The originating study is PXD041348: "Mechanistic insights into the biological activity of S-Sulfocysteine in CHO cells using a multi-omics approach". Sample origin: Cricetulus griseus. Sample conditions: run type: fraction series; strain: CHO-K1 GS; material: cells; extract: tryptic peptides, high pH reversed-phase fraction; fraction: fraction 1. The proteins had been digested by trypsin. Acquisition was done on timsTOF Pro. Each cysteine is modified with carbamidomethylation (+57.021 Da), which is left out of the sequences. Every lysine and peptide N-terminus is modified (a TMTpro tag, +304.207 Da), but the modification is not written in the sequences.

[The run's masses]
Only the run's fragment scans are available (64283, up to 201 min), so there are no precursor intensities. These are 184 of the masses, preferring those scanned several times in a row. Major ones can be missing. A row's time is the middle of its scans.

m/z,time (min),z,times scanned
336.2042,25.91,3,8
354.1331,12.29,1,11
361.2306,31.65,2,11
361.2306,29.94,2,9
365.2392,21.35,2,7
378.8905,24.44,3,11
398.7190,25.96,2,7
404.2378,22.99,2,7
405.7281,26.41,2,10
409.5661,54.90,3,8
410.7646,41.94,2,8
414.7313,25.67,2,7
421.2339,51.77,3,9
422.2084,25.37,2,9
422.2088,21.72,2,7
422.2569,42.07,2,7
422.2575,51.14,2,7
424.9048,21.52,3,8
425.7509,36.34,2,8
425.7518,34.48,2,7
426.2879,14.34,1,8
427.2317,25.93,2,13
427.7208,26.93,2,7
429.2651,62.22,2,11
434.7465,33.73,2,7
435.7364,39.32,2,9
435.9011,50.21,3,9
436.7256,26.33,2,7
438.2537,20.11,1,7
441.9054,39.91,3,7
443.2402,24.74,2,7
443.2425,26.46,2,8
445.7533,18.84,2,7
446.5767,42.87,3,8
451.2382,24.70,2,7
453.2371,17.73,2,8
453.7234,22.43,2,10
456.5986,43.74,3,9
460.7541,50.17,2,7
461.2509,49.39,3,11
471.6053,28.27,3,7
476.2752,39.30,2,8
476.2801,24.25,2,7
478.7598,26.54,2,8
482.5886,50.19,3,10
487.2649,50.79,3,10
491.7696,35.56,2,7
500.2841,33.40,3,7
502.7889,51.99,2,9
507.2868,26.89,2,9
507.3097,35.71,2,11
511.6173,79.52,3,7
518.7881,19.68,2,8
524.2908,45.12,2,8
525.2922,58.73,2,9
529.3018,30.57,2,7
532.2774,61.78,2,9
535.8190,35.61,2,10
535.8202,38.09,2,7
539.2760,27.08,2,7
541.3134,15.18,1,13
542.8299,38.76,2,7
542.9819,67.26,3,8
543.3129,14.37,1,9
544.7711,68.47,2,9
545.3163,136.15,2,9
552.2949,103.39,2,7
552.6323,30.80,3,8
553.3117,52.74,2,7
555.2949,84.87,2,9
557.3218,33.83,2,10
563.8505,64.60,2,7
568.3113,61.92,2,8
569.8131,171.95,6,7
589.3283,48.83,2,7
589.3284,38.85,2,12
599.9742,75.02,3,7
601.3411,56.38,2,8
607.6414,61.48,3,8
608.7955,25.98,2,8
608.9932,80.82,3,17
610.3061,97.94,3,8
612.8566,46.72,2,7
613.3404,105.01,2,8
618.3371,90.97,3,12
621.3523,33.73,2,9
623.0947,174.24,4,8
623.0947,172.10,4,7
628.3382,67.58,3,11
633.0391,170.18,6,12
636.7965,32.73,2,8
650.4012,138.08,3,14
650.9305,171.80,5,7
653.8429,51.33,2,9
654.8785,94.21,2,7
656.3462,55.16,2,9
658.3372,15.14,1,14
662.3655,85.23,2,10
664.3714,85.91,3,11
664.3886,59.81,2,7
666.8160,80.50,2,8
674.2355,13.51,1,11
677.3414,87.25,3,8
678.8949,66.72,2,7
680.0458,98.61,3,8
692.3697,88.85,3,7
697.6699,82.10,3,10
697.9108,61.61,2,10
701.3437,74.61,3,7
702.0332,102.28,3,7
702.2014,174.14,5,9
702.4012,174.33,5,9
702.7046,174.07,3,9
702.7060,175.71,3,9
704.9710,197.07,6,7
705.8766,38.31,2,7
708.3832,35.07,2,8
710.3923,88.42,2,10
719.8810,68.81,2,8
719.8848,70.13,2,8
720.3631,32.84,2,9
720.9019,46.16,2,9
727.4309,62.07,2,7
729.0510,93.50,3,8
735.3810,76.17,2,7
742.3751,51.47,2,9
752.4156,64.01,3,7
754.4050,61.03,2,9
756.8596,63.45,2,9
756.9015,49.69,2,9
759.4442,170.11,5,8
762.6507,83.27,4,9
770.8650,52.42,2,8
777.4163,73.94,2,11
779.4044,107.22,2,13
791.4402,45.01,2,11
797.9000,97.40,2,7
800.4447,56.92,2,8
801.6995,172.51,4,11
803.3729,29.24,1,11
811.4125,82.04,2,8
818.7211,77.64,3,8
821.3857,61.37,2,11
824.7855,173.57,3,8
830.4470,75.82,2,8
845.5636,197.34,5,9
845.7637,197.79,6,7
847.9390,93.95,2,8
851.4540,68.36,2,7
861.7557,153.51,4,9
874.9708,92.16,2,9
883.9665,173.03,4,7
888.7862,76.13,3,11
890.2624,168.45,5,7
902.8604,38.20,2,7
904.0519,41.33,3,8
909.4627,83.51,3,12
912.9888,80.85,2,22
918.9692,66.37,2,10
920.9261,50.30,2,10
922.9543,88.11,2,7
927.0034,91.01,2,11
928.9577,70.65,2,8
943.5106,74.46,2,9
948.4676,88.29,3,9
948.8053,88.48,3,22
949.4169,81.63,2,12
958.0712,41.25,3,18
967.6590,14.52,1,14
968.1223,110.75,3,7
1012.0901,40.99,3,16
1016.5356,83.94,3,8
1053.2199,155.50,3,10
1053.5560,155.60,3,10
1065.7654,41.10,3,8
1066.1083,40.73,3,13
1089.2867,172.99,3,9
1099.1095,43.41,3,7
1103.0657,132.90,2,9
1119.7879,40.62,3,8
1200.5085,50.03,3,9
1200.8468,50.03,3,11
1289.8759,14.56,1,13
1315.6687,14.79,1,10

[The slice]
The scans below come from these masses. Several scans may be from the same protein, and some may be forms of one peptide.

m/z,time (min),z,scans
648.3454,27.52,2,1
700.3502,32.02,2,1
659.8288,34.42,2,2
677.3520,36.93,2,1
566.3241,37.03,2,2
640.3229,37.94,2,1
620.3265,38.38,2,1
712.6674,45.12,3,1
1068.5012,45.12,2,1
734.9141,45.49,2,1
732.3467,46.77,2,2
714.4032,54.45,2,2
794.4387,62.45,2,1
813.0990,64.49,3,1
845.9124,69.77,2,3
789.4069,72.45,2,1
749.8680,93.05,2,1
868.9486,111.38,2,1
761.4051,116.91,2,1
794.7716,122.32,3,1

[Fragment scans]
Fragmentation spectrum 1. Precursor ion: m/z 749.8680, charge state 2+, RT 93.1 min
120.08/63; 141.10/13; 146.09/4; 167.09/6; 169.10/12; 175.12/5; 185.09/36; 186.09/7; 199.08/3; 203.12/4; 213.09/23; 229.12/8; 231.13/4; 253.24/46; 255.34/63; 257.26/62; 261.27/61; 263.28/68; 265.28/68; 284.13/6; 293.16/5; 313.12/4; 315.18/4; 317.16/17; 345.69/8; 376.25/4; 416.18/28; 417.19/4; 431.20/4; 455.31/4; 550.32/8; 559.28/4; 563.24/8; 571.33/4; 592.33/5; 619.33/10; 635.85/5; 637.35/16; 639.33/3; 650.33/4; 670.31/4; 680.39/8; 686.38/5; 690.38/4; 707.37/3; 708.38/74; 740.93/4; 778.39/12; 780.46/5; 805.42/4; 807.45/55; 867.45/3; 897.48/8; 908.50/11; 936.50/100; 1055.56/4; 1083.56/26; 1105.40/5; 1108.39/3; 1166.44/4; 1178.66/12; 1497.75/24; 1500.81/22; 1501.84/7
Peak labels: 416.18 = y4+, 563.24 = y5+, 376.25 = b1+, 550.32 = b3+, 637.35 = b4+, 708.38 = b5+, 807.45 = b6+, 936.50 = b7+, 1083.56 = b8+, 619.33 = b4-H2O+, 690.38 = b5-H2O+, 680.39 = a5+, 908.50 = a7+, 284.13 = internal PDA, 431.20 = internal FPDA, 120.08 = imm F
Peptide call: ASSSAVEFPDAN
Posterior probability: 99%

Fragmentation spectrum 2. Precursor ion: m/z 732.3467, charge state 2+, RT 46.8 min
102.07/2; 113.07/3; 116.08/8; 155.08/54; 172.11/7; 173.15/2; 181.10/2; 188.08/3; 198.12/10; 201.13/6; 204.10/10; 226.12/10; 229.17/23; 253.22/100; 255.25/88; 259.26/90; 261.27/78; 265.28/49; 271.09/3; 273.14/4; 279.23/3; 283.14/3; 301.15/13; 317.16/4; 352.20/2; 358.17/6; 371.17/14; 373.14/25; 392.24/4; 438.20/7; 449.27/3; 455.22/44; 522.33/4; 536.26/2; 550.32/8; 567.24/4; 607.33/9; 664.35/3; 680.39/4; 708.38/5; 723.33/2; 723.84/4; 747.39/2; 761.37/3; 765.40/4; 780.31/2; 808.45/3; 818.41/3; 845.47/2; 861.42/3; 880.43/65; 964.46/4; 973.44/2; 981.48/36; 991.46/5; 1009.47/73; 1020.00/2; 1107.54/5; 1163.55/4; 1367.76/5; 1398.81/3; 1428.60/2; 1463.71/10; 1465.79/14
Peak labels: 204.10 = y2+, 301.15 = y3+, 358.17 = y4+, 455.22 = y5+, 392.24 = b1+, 449.27 = b2+, 550.32 = b3+, 607.33 = b4+, 708.38 = b5+, 765.40 = b6+, 880.43 = b7+, 1009.47 = b8+, 1163.55 = b10+, 283.14 = y3-H2O+, 438.20 = y5-NH3+, 567.24 = y6-NH3+, 747.39 = b6-H2O+, 991.46 = b8-H2O+, 680.39 = a5+, 981.48 = a8+, 723.84 = precursor-NH3++
Peptide call: SGTGTGDEPGPQG
Posterior probability: 99%

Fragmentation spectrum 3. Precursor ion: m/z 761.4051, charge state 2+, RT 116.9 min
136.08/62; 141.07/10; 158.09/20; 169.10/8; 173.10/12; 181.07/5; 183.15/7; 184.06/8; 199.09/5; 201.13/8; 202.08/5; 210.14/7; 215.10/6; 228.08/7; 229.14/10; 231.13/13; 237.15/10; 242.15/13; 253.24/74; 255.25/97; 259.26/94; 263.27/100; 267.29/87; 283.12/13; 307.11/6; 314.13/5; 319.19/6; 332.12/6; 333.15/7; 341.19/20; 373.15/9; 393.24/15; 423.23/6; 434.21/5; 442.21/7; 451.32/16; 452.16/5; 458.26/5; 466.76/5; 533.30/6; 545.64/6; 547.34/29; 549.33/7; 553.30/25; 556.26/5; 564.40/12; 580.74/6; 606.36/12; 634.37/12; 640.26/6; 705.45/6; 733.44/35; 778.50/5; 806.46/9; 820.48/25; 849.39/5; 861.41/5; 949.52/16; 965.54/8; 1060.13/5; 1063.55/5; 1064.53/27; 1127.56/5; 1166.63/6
Peak labels: 458.26 = y4+, 547.34 = b2+, 634.37 = b3+, 733.44 = b4+, 820.48 = b5+, 949.52 = b6+, 1064.53 = b7+, 242.15 = y2-H2O+, 556.26 = y5-NH3+
Peptide call: LESVSEDPTQL
Posterior probability: 70%

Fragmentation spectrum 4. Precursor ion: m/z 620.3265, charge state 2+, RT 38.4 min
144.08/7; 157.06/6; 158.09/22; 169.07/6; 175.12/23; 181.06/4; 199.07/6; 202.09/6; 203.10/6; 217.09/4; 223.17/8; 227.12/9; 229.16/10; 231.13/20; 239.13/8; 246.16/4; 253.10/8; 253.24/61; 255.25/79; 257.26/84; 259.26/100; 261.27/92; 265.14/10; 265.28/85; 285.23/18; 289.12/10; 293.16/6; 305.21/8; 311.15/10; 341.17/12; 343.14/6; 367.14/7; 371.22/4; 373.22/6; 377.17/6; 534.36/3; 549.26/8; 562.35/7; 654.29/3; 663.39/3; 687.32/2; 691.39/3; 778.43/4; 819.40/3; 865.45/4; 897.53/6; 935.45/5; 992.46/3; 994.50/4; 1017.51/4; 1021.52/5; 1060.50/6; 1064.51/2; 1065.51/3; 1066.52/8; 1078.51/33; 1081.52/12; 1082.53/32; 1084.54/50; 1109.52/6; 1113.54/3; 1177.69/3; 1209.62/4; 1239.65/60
Peak labels: 175.12 = y1+, 246.16 = y2+, 549.26 = y5+, 562.35 = b3+, 691.39 = b4+, 778.43 = b5+, 865.45 = b6+, 994.50 = b7+, 158.09 = y1-NH3+, 534.36 = a3+, 1239.65 = precursor+
Peptide call: SGLESSEAR
Posterior probability: 80%

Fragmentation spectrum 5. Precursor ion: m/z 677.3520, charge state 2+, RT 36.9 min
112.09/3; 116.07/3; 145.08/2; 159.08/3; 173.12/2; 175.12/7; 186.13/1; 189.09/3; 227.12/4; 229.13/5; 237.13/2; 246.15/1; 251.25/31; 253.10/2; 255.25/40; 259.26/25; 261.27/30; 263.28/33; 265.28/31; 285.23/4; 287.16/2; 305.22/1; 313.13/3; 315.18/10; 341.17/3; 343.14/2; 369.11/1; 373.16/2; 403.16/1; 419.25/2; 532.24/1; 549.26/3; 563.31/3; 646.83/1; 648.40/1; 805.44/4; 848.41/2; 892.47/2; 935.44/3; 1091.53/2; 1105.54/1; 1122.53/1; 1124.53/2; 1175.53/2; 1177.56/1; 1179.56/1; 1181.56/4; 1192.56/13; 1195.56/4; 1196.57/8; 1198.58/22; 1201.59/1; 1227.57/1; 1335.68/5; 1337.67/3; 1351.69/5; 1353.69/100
Peak labels: 175.12 = y1+, 549.26 = y5+, 848.41 = y8+, 935.44 = y9+, 419.25 = b1+, 563.31 = b3+, 805.44 = b5+, 892.47 = b6+, 1179.56 = b9+, 229.13 = y2-NH3+, 532.24 = y5-NH3+, 1091.53 = b8-NH3+, 1353.69 = precursor+, 112.09 = imm R-NH3, 305.22 = cleaved tag
Peptide call: NSGLESSEAR
Posterior probability: 90%

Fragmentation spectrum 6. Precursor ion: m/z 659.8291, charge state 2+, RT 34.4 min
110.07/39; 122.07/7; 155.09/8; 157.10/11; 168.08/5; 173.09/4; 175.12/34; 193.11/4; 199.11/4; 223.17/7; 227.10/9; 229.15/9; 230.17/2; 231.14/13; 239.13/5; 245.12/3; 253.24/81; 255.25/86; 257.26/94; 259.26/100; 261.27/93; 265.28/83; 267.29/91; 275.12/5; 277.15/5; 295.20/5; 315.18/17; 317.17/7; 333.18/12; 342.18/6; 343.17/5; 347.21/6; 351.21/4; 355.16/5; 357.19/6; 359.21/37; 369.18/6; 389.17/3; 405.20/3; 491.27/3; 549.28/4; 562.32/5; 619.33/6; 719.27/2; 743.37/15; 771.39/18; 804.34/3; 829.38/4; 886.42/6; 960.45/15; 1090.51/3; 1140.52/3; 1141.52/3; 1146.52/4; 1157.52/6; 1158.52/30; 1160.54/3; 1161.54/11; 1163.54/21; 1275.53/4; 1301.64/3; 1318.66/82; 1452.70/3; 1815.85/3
Peak labels: 175.12 = y1+, 359.21 = y3+, 491.27 = b2+, 562.32 = b3+, 619.33 = b4+, 960.45 = b7+, 245.12 = y2-NH3+, 342.18 = y3-NH3+
Peptide call: GEAGPEDPSR
Posterior probability: 50%

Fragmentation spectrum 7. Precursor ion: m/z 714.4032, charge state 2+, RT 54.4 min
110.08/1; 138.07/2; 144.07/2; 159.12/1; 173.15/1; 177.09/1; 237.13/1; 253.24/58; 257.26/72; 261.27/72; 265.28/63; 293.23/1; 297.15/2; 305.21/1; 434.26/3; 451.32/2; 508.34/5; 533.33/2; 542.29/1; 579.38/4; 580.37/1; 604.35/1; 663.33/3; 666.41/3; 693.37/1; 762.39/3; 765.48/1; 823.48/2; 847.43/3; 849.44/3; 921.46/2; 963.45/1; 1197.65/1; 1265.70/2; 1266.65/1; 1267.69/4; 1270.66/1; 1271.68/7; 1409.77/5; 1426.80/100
Peak labels: 451.32 = y1+, 508.34 = y2+, 579.38 = y3+, 666.41 = y4+, 765.48 = y5+, 663.33 = b3+, 762.39 = b4+, 849.44 = b5+, 305.21 = cleaved tag
Peptide call: DNEVSAGK
Posterior probability: 90%

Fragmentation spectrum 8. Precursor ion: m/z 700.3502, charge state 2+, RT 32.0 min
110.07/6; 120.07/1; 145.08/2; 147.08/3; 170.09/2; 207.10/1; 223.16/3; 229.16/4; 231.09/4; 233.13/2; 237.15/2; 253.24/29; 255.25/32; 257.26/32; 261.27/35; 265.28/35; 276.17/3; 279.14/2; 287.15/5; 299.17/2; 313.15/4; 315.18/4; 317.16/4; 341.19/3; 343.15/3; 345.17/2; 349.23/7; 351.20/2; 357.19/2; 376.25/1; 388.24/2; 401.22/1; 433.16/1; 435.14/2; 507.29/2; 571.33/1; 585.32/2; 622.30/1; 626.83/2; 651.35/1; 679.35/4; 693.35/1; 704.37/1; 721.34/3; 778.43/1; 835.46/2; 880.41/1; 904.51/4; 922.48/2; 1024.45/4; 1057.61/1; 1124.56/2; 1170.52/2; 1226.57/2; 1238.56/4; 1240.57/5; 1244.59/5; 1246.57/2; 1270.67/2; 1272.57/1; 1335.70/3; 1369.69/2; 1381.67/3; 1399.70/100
Peak labels: 276.17 = y2+, 721.34 = y7+, 1024.45 = y10+, 376.25 = b1+, 679.35 = b4+, 778.43 = b5+, 835.46 = b6+, 922.48 = b7+, 1124.56 = b9+, 1399.70 = precursor+
Peptide call: ASSEVGSSDTR
Posterior probability: 45%

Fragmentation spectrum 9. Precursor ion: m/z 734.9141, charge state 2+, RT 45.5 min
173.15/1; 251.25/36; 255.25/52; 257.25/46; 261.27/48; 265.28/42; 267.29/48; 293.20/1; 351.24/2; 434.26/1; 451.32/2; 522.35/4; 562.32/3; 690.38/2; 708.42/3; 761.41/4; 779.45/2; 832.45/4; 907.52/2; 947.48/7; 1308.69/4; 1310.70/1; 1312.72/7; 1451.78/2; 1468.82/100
Peak labels: 451.32 = y1+, 522.35 = y2+, 708.42 = y4+, 779.45 = y5+, 907.52 = y6+, 434.26 = b1+, 562.32 = b2+, 690.38 = b3+, 761.41 = b4+, 832.45 = b5+, 947.48 = b6+, 1468.82 = precursor+
Peptide call: EQQAADAK
Posterior probability: 90%

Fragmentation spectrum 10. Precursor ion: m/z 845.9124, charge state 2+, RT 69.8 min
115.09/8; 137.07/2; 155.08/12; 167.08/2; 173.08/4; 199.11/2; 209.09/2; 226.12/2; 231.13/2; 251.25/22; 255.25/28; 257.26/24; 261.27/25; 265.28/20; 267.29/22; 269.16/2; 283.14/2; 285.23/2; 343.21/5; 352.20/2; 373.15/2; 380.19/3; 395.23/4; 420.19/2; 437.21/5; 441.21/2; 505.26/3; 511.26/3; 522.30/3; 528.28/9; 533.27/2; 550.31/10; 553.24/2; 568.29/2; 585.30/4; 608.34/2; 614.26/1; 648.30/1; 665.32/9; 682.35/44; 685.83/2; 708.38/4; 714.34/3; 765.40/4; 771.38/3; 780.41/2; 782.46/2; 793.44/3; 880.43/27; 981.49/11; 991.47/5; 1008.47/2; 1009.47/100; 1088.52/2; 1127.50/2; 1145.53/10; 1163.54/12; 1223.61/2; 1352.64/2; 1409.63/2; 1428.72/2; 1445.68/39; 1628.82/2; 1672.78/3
Relative to scan 2, the neutral mass is about 227.13 Da heavier. The peaks in common include that scan's b3+, b5+, b6+, b7+, b8+ and b10+. Moved by the same mass: that scan's y3+ to 528.28 (y5+ here), y4+ to 585.30 (y6+ here), y5+ to 682.35 (y7+ here).
Peak labels: 528.28 = y5+, 585.30 = y6+, 682.35 = y7+, 550.31 = b3+, 708.38 = b5+, 765.40 = b6+, 880.43 = b7+, 1009.47 = b8+, 1163.54 = b10+, 1445.68 = b13+, 511.26 = y5-NH3+, 665.32 = y7-NH3+, 991.47 = b8-H2O+, 1088.52 = b9-H2O+, 1145.53 = b10-H2O+, 380.19 = internal PGPQ, 437.21 = internal PGPQG
Peptide call: SGTGTGDEPGPQGLN
Posterior probability: 99%

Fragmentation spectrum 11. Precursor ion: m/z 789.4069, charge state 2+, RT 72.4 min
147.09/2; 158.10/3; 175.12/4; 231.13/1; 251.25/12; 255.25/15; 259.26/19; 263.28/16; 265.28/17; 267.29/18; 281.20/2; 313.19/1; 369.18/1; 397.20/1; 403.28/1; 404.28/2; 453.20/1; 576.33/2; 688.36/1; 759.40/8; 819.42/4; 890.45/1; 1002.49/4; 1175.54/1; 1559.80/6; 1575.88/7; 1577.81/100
Peak labels: 175.12 = y1+, 688.36 = y6+, 759.40 = y7+, 1002.49 = y10+, 404.28 = b1+, 576.33 = b3+, 819.42 = b6+, 890.45 = b7+, 1577.81 = precursor+
Peptide call: VGDAGDAPELSSR
Posterior probability: 90%

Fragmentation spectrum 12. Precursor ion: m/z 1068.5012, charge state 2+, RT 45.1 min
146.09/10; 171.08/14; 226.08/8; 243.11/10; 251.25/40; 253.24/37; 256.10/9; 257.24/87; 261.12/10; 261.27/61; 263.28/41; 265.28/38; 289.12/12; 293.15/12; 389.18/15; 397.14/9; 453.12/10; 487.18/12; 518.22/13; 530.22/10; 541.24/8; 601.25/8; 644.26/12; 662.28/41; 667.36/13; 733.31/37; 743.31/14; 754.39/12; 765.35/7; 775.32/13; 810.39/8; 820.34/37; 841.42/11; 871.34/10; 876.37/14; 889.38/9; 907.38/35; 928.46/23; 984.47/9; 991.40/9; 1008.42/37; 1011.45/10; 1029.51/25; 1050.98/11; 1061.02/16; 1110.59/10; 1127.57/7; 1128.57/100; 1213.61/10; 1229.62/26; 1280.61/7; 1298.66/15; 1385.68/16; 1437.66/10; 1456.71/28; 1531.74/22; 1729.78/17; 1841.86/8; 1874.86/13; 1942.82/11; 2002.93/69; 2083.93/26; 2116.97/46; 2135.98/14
Peak labels: 389.18 = y3+, 518.22 = y4+, 662.28 = y6+, 733.31 = y7+, 820.34 = y8+, 907.38 = y9+, 1008.42 = y10+, 667.36 = b4+, 754.39 = b5+, 841.42 = b6+, 928.46 = b7+, 1029.51 = b8+, 1128.57 = b9+, 1229.62 = b10+, 1531.74 = b14+, 243.11 = y2-H2O+, 644.26 = y6-H2O+, 889.38 = y9-H2O+, 991.40 = y10-NH3+, 1385.68 = b12-H2O+, 1456.71 = b13-H2O+, 2135.98 = precursor+
Peptide call: SSSTSSSTVTSSAGSEQQN
Posterior probability: 99%

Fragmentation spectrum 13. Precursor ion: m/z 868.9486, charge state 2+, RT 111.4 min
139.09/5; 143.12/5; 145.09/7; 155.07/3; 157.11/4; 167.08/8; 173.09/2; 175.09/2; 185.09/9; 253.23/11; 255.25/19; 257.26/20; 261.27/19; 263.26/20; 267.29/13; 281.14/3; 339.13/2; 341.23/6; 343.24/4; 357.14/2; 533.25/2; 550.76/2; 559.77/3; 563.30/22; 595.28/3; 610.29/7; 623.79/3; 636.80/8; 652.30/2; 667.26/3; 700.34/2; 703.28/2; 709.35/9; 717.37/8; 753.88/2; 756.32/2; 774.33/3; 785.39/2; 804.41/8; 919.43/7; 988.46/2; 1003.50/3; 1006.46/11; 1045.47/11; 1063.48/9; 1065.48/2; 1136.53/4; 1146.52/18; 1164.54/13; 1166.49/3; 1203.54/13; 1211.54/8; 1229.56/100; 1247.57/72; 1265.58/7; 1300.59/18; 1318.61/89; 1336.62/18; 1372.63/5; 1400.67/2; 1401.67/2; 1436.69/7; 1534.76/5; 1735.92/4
Peak labels: 563.30 = b2+, 717.37 = b4+, 804.41 = b5+, 919.43 = b6+, 1006.46 = b7+, 1063.48 = b8+, 1164.54 = b9+, 1265.58 = b10+, 1336.62 = b11+, 1534.76 = b13+, 988.46 = b7-H2O+, 1045.47 = b8-H2O+, 1146.52 = b9-H2O+, 1247.57 = b10-H2O+, 1318.61 = b11-H2O+, 1136.53 = a9+, 173.09 = internal TA, 357.14 = internal PGSD
Peptide call: EEPGSDSGTTAVVAL
Posterior probability: 99%

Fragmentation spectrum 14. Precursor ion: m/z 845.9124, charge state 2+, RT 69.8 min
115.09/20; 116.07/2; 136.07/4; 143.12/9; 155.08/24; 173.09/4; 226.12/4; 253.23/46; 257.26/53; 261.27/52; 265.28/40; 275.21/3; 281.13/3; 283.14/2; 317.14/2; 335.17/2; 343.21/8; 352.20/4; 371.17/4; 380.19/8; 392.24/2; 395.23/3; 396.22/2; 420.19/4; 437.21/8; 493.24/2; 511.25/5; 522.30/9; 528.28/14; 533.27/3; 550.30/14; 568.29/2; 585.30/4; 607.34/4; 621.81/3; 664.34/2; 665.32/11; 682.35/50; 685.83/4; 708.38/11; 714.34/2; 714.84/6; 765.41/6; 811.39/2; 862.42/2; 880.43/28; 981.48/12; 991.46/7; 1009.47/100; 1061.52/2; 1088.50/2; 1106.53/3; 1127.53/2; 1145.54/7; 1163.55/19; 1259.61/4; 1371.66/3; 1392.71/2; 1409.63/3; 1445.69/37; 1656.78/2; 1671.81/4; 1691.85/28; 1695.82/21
The same precursor as scan 10 and at about the same time. The peaks in common include that scan's b6+, b7+, b8+, b10+, b13+, y5+, y6+ and y7+.
Peak labels: 528.28 = y5+, 585.30 = y6+, 682.35 = y7+, 811.39 = y8+, 392.24 = b1+, 607.34 = b4+, 708.38 = b5+, 765.41 = b6+, 880.43 = b7+, 1009.47 = b8+, 1106.53 = b9+, 1163.55 = b10+, 1445.69 = b13+, 511.25 = y5-NH3+, 665.32 = y7-NH3+, 862.42 = b7-H2O+, 991.46 = b8-H2O+, 1145.54 = b10-H2O+, 981.48 = a8+, 155.08 = internal PG, 226.12 = internal PQ, 283.14 = internal GPQ, 317.14 = internal GTGT, 380.19 = internal PGPQ, 396.22 = internal PQGL, 437.21 = internal PGPQG, 550.30 = internal PGPQGL
Peptide call: SGTGTGDEPGPQGLN
Posterior probability: 99%

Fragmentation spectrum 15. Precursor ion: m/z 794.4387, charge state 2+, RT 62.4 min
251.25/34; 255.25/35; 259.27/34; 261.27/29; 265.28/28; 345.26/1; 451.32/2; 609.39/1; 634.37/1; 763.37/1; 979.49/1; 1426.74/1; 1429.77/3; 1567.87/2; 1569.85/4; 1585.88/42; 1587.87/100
Peak labels: 451.32 = y1+, 609.39 = y3+, 634.37 = b3+, 979.49 = b6+, 1587.87 = precursor+
Peptide call: ETVTEDASK
Posterior probability: 90%

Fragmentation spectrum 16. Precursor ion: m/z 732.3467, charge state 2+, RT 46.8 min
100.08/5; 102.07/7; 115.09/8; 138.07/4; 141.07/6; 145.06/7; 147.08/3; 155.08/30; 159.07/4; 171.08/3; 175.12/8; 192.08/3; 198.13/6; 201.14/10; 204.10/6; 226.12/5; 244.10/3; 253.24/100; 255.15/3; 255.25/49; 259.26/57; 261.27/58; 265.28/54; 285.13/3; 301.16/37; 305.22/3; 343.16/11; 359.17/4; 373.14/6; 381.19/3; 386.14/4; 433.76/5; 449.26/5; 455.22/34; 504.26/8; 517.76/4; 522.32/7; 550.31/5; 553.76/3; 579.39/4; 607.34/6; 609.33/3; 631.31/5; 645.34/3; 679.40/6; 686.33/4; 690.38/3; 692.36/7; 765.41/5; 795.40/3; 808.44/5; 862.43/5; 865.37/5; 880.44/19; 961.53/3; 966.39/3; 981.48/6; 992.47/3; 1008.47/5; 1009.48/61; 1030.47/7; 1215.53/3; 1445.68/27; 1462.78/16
Same precursor as scan 2 and at about the same time. Shared peaks include scan 2's b3+, b4+, b6+, b7+, b8+, y2+ and y5+.
Peak labels: 204.10 = y2+, 455.22 = y5+, 550.31 = b3+, 607.34 = b4+, 765.41 = b6+, 880.44 = b7+, 1009.48 = b8+, 690.38 = b5-H2O+, 862.43 = b7-H2O+, 522.32 = a3+, 981.48 = a8+
Peptide call: SGTGTGDEPGPQG
Posterior probability: 99%

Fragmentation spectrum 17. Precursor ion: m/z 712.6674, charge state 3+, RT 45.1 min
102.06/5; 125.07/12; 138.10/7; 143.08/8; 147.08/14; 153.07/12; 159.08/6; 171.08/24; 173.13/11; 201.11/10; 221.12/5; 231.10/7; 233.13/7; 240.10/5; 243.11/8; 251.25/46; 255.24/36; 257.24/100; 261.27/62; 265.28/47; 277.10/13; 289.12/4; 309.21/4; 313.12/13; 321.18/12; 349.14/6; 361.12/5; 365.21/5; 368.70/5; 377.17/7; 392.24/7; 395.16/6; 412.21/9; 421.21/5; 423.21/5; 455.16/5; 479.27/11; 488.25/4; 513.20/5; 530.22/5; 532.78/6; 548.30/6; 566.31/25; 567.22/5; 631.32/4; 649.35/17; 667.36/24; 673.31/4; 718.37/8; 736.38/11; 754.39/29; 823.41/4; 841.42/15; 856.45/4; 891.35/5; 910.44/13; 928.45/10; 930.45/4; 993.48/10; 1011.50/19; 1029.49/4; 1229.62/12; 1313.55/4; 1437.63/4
Same neutral mass as scan 12, at another charge and at about the same time. Recurring here: that scan's b4+, b5+, b6+, b7+, b8+ and b10+.
Peak labels: 392.24 = b1+, 479.27 = b2+, 566.31 = b3+, 667.36 = b4+, 754.39 = b5+, 841.42 = b6+, 928.45 = b7+, 1029.49 = b8+, 1229.62 = b10+, 243.11 = y2-H2O+, 548.30 = b3-H2O+, 649.35 = b4-H2O+, 736.38 = b5-H2O+, 823.41 = b6-H2O+, 910.44 = b7-H2O+, 1011.50 = b8-H2O+
Peptide call: SSSTSSSTVTSSAGSEQQN
Posterior probability: 99%

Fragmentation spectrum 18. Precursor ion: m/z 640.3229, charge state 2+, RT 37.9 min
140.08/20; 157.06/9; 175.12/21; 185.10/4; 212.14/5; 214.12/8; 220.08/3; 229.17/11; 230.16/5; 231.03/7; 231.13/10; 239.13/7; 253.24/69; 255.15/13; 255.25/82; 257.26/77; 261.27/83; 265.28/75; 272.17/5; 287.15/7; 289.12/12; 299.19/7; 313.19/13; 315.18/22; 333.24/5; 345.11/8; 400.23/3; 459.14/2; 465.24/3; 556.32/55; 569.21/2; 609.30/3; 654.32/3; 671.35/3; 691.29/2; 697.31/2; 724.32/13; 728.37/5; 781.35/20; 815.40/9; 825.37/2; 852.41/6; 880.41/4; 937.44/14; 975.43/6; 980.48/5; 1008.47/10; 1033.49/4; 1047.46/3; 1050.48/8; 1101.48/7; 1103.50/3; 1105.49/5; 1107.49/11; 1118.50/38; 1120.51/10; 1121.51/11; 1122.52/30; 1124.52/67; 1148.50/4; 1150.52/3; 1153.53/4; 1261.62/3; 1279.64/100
Peak labels: 175.12 = y1+, 272.17 = y2+, 400.23 = y4+, 556.32 = y6+, 671.35 = y7+, 728.37 = y8+, 815.40 = y9+, 465.24 = b1+, 609.30 = b3+, 724.32 = b4+, 781.35 = b5+, 880.41 = b6+, 937.44 = b7+, 1008.47 = b8+, 255.15 = y2-NH3+, 654.32 = y7-NH3+, 980.48 = a8+, 1279.64 = precursor+
Peptide call: CSGDGVGAPR
Posterior probability: 99%

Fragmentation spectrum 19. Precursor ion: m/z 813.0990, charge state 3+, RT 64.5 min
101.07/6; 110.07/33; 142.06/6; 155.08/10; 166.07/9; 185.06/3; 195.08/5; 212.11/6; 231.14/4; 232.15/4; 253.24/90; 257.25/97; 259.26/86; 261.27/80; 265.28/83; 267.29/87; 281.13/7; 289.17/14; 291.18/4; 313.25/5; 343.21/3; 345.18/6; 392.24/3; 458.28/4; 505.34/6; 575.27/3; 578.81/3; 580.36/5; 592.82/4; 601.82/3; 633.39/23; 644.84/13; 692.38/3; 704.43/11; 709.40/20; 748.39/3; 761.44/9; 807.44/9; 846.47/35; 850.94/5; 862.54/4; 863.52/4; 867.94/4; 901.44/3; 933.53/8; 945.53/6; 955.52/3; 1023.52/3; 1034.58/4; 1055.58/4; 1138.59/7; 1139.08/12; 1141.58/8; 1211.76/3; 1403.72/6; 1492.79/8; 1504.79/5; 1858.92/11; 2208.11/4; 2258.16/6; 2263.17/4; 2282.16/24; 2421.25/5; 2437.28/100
Peak labels: 580.36 = y2+, 709.40 = y3+, 846.47 = y4+, 945.53 = y5+, 644.84 = y8++, 1403.72 = y9+, 1023.52 = y16++, 392.24 = b1+, 505.34 = b2+, 633.39 = b3+, 704.43 = b4+, 761.44 = b5+, 933.53 = b7+, 1034.58 = b8+, 692.38 = y3-NH3+, 1055.58 = y6-H2O+, 592.82 = y7-NH3++, 807.44 = precursor-NH3+++, 2437.28 = precursor+, 110.07 = imm H
Peptide call: SLQAGTATDSQQVHEEK
Posterior probability: 99%

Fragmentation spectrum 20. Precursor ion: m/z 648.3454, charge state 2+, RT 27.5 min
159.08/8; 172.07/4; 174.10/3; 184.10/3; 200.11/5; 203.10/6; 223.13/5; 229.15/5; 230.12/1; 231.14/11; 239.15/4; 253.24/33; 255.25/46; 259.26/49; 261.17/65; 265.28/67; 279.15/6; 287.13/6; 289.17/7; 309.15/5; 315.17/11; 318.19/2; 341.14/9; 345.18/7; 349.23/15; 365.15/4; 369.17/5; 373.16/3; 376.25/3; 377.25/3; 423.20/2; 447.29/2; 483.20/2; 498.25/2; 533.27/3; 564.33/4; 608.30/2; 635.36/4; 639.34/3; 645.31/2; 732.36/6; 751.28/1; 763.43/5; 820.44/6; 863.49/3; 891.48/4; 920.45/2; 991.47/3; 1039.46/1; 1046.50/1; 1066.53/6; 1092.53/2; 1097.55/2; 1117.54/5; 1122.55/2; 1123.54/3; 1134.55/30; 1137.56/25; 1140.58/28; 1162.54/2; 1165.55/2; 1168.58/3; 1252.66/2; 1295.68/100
Peak labels: 533.27 = y5+, 732.36 = y7+, 920.45 = y9+, 376.25 = b1+, 564.33 = b3+, 635.36 = b4+, 763.43 = b5+, 820.44 = b6+, 891.48 = b7+, 863.49 = a7+, 639.34 = precursor-H2O++, 1295.68 = precursor+
Peptide call: ATSAQGATER
Posterior probability: 90%

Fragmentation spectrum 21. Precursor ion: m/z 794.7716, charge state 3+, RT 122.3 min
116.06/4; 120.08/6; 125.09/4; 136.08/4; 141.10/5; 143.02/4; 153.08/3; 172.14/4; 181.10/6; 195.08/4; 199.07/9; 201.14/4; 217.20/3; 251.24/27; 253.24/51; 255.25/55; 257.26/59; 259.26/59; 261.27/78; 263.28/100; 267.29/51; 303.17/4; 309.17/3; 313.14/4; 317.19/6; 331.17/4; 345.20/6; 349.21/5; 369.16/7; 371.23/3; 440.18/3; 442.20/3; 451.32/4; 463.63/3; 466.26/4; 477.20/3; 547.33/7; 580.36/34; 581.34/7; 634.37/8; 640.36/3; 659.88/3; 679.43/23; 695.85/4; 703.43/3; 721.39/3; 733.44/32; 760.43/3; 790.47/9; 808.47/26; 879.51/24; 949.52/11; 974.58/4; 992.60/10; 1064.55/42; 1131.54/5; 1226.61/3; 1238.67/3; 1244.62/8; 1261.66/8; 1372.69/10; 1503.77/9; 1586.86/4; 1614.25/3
Peak labels: 451.32 = y1+, 580.36 = y2+, 679.43 = y3+, 808.47 = y4+, 879.51 = y5+, 992.60 = y6+, 659.88 = y9++, 547.33 = b2+, 634.37 = b3+, 733.44 = b4+, 949.52 = b6+, 1064.55 = b7+, 1503.77 = b11+, 790.47 = y4-H2O+, 974.58 = y6-H2O+, 1244.62 = b9-H2O+, 1372.69 = b10-H2O+, 442.20 = internal DPTQ
Peptide call: LESVSEDPTQLAEVEK
Posterior probability: 99%

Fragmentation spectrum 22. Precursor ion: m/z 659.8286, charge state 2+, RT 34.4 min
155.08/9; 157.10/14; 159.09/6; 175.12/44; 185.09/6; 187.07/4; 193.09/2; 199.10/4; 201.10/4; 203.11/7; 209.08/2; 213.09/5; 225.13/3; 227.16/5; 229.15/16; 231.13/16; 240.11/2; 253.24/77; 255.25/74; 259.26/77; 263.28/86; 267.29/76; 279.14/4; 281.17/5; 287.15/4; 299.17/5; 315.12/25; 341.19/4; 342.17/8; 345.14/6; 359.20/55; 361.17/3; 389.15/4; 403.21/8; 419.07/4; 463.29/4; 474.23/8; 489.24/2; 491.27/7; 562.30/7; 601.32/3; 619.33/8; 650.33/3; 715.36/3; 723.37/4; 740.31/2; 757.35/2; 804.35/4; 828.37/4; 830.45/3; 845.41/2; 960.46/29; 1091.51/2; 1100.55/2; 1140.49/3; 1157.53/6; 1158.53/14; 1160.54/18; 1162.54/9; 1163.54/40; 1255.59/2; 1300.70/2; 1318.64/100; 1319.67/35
Peak labels: 175.12 = y1+, 359.20 = y3+, 474.23 = y4+, 757.35 = y7+, 828.37 = y8+, 491.27 = b2+, 619.33 = b4+, 960.46 = b7+, 341.19 = y3-H2O+, 342.17 = y3-NH3+, 740.31 = y7-NH3+, 601.32 = b4-H2O+, 463.29 = a2+
Peptide call: GEAGPEDPSR
Posterior probability: 99%

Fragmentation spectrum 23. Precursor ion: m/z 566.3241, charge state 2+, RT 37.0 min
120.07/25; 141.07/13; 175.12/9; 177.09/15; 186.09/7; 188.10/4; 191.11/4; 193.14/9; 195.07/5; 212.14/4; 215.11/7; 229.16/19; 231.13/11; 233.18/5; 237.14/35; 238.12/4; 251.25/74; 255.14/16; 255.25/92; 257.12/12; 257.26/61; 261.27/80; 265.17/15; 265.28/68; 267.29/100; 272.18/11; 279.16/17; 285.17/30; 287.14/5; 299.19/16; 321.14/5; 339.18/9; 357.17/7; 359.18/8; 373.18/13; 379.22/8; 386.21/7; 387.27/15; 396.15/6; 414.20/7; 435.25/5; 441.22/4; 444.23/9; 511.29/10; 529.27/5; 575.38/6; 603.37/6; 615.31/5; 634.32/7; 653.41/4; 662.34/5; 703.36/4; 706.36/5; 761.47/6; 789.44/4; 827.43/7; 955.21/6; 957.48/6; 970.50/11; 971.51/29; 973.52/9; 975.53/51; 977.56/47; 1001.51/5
Peak labels: 175.12 = y1+, 529.27 = y5+, 603.37 = b3+, 789.44 = b5+, 575.38 = a3+
Peptide call: AVQGEAPR
Posterior probability: 90%

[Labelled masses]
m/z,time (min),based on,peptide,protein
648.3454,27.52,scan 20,ATSAQGATER,Wwc3
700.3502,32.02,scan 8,ASSEVGSSDTR (only a guess),"Luzp1, if the peptide is right"
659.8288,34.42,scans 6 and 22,GEAGPEDPSR,Ppm1g
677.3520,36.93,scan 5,NSGLESSEAR,Arfgap2
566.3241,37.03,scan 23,AVQGEAPR,Luzp1
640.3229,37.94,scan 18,CSGDGVGAPR,Ppm1g
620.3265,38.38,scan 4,SGLESSEAR (uncertain),"Arfgap2, if the peptide is right"
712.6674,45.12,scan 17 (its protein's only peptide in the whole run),SSSTSSSTVTSSAGSEQQN,RING1 and YY1-binding protein (G3GS49) (rests on one peptide)
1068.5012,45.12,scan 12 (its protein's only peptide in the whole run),SSSTSSSTVTSSAGSEQQN,RING1 and YY1-binding protein (G3GS49) (rests on one peptide)
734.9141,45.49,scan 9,EQQAADAK,Arfgap2
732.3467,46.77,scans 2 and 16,SGTGTGDEPGPQG,Ppm1g
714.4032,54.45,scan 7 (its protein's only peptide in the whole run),DNEVSAGK,Crybg3 (rests on one peptide)
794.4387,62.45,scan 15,ETVTEDASK,Fancd2
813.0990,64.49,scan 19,SLQAGTATDSQQVHEEK,Fancd2
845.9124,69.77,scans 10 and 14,SGTGTGDEPGPQGLN,Ppm1g
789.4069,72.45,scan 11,VGDAGDAPELSSR,Luzp1
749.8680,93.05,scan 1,ASSSAVEFPDAN,Luzp1
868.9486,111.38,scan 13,EEPGSDSGTTAVVAL,Ppm1g
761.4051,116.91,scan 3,LESVSEDPTQL (uncertain),"Scyl1, if the peptide is right"
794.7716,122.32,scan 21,LESVSEDPTQLAEVEK,Scyl1

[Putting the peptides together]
- Scans 1, 11 and 23: 3 peptides of Leucine zipper protein 1 (Luzp1, A0A3L7I8J7). These scans cover residues 721-732, 806-813 and 974-986 of its 1069 residues. Scan 8 may belong here too.
- Scans 2, 10, 13, 14, 16, 18 and 22: 5 peptides of Protein phosphatase 1G (Ppm1g, A0A8C2ME51). These scans cover residues 13-22, 173-197 and 326-340 of its 550 residues. Scan 6 may belong here too.
- Scans 5 and 9: 2 peptides of ADP-ribosylation factor GTPase-activating protein 2 (Arfgap2, A0A8C2QFT1). These scans cover residues 269-276 and 426-435 of its 534 residues. Scan 4 may belong here too.
- Scans 15 and 19: 2 peptides of Fanconi anemia group D2 protein isoform X1 (Fancd2, A0A9J7GFM5). These scans cover residues 14-22 and 1266-1282 of its 1470 residues.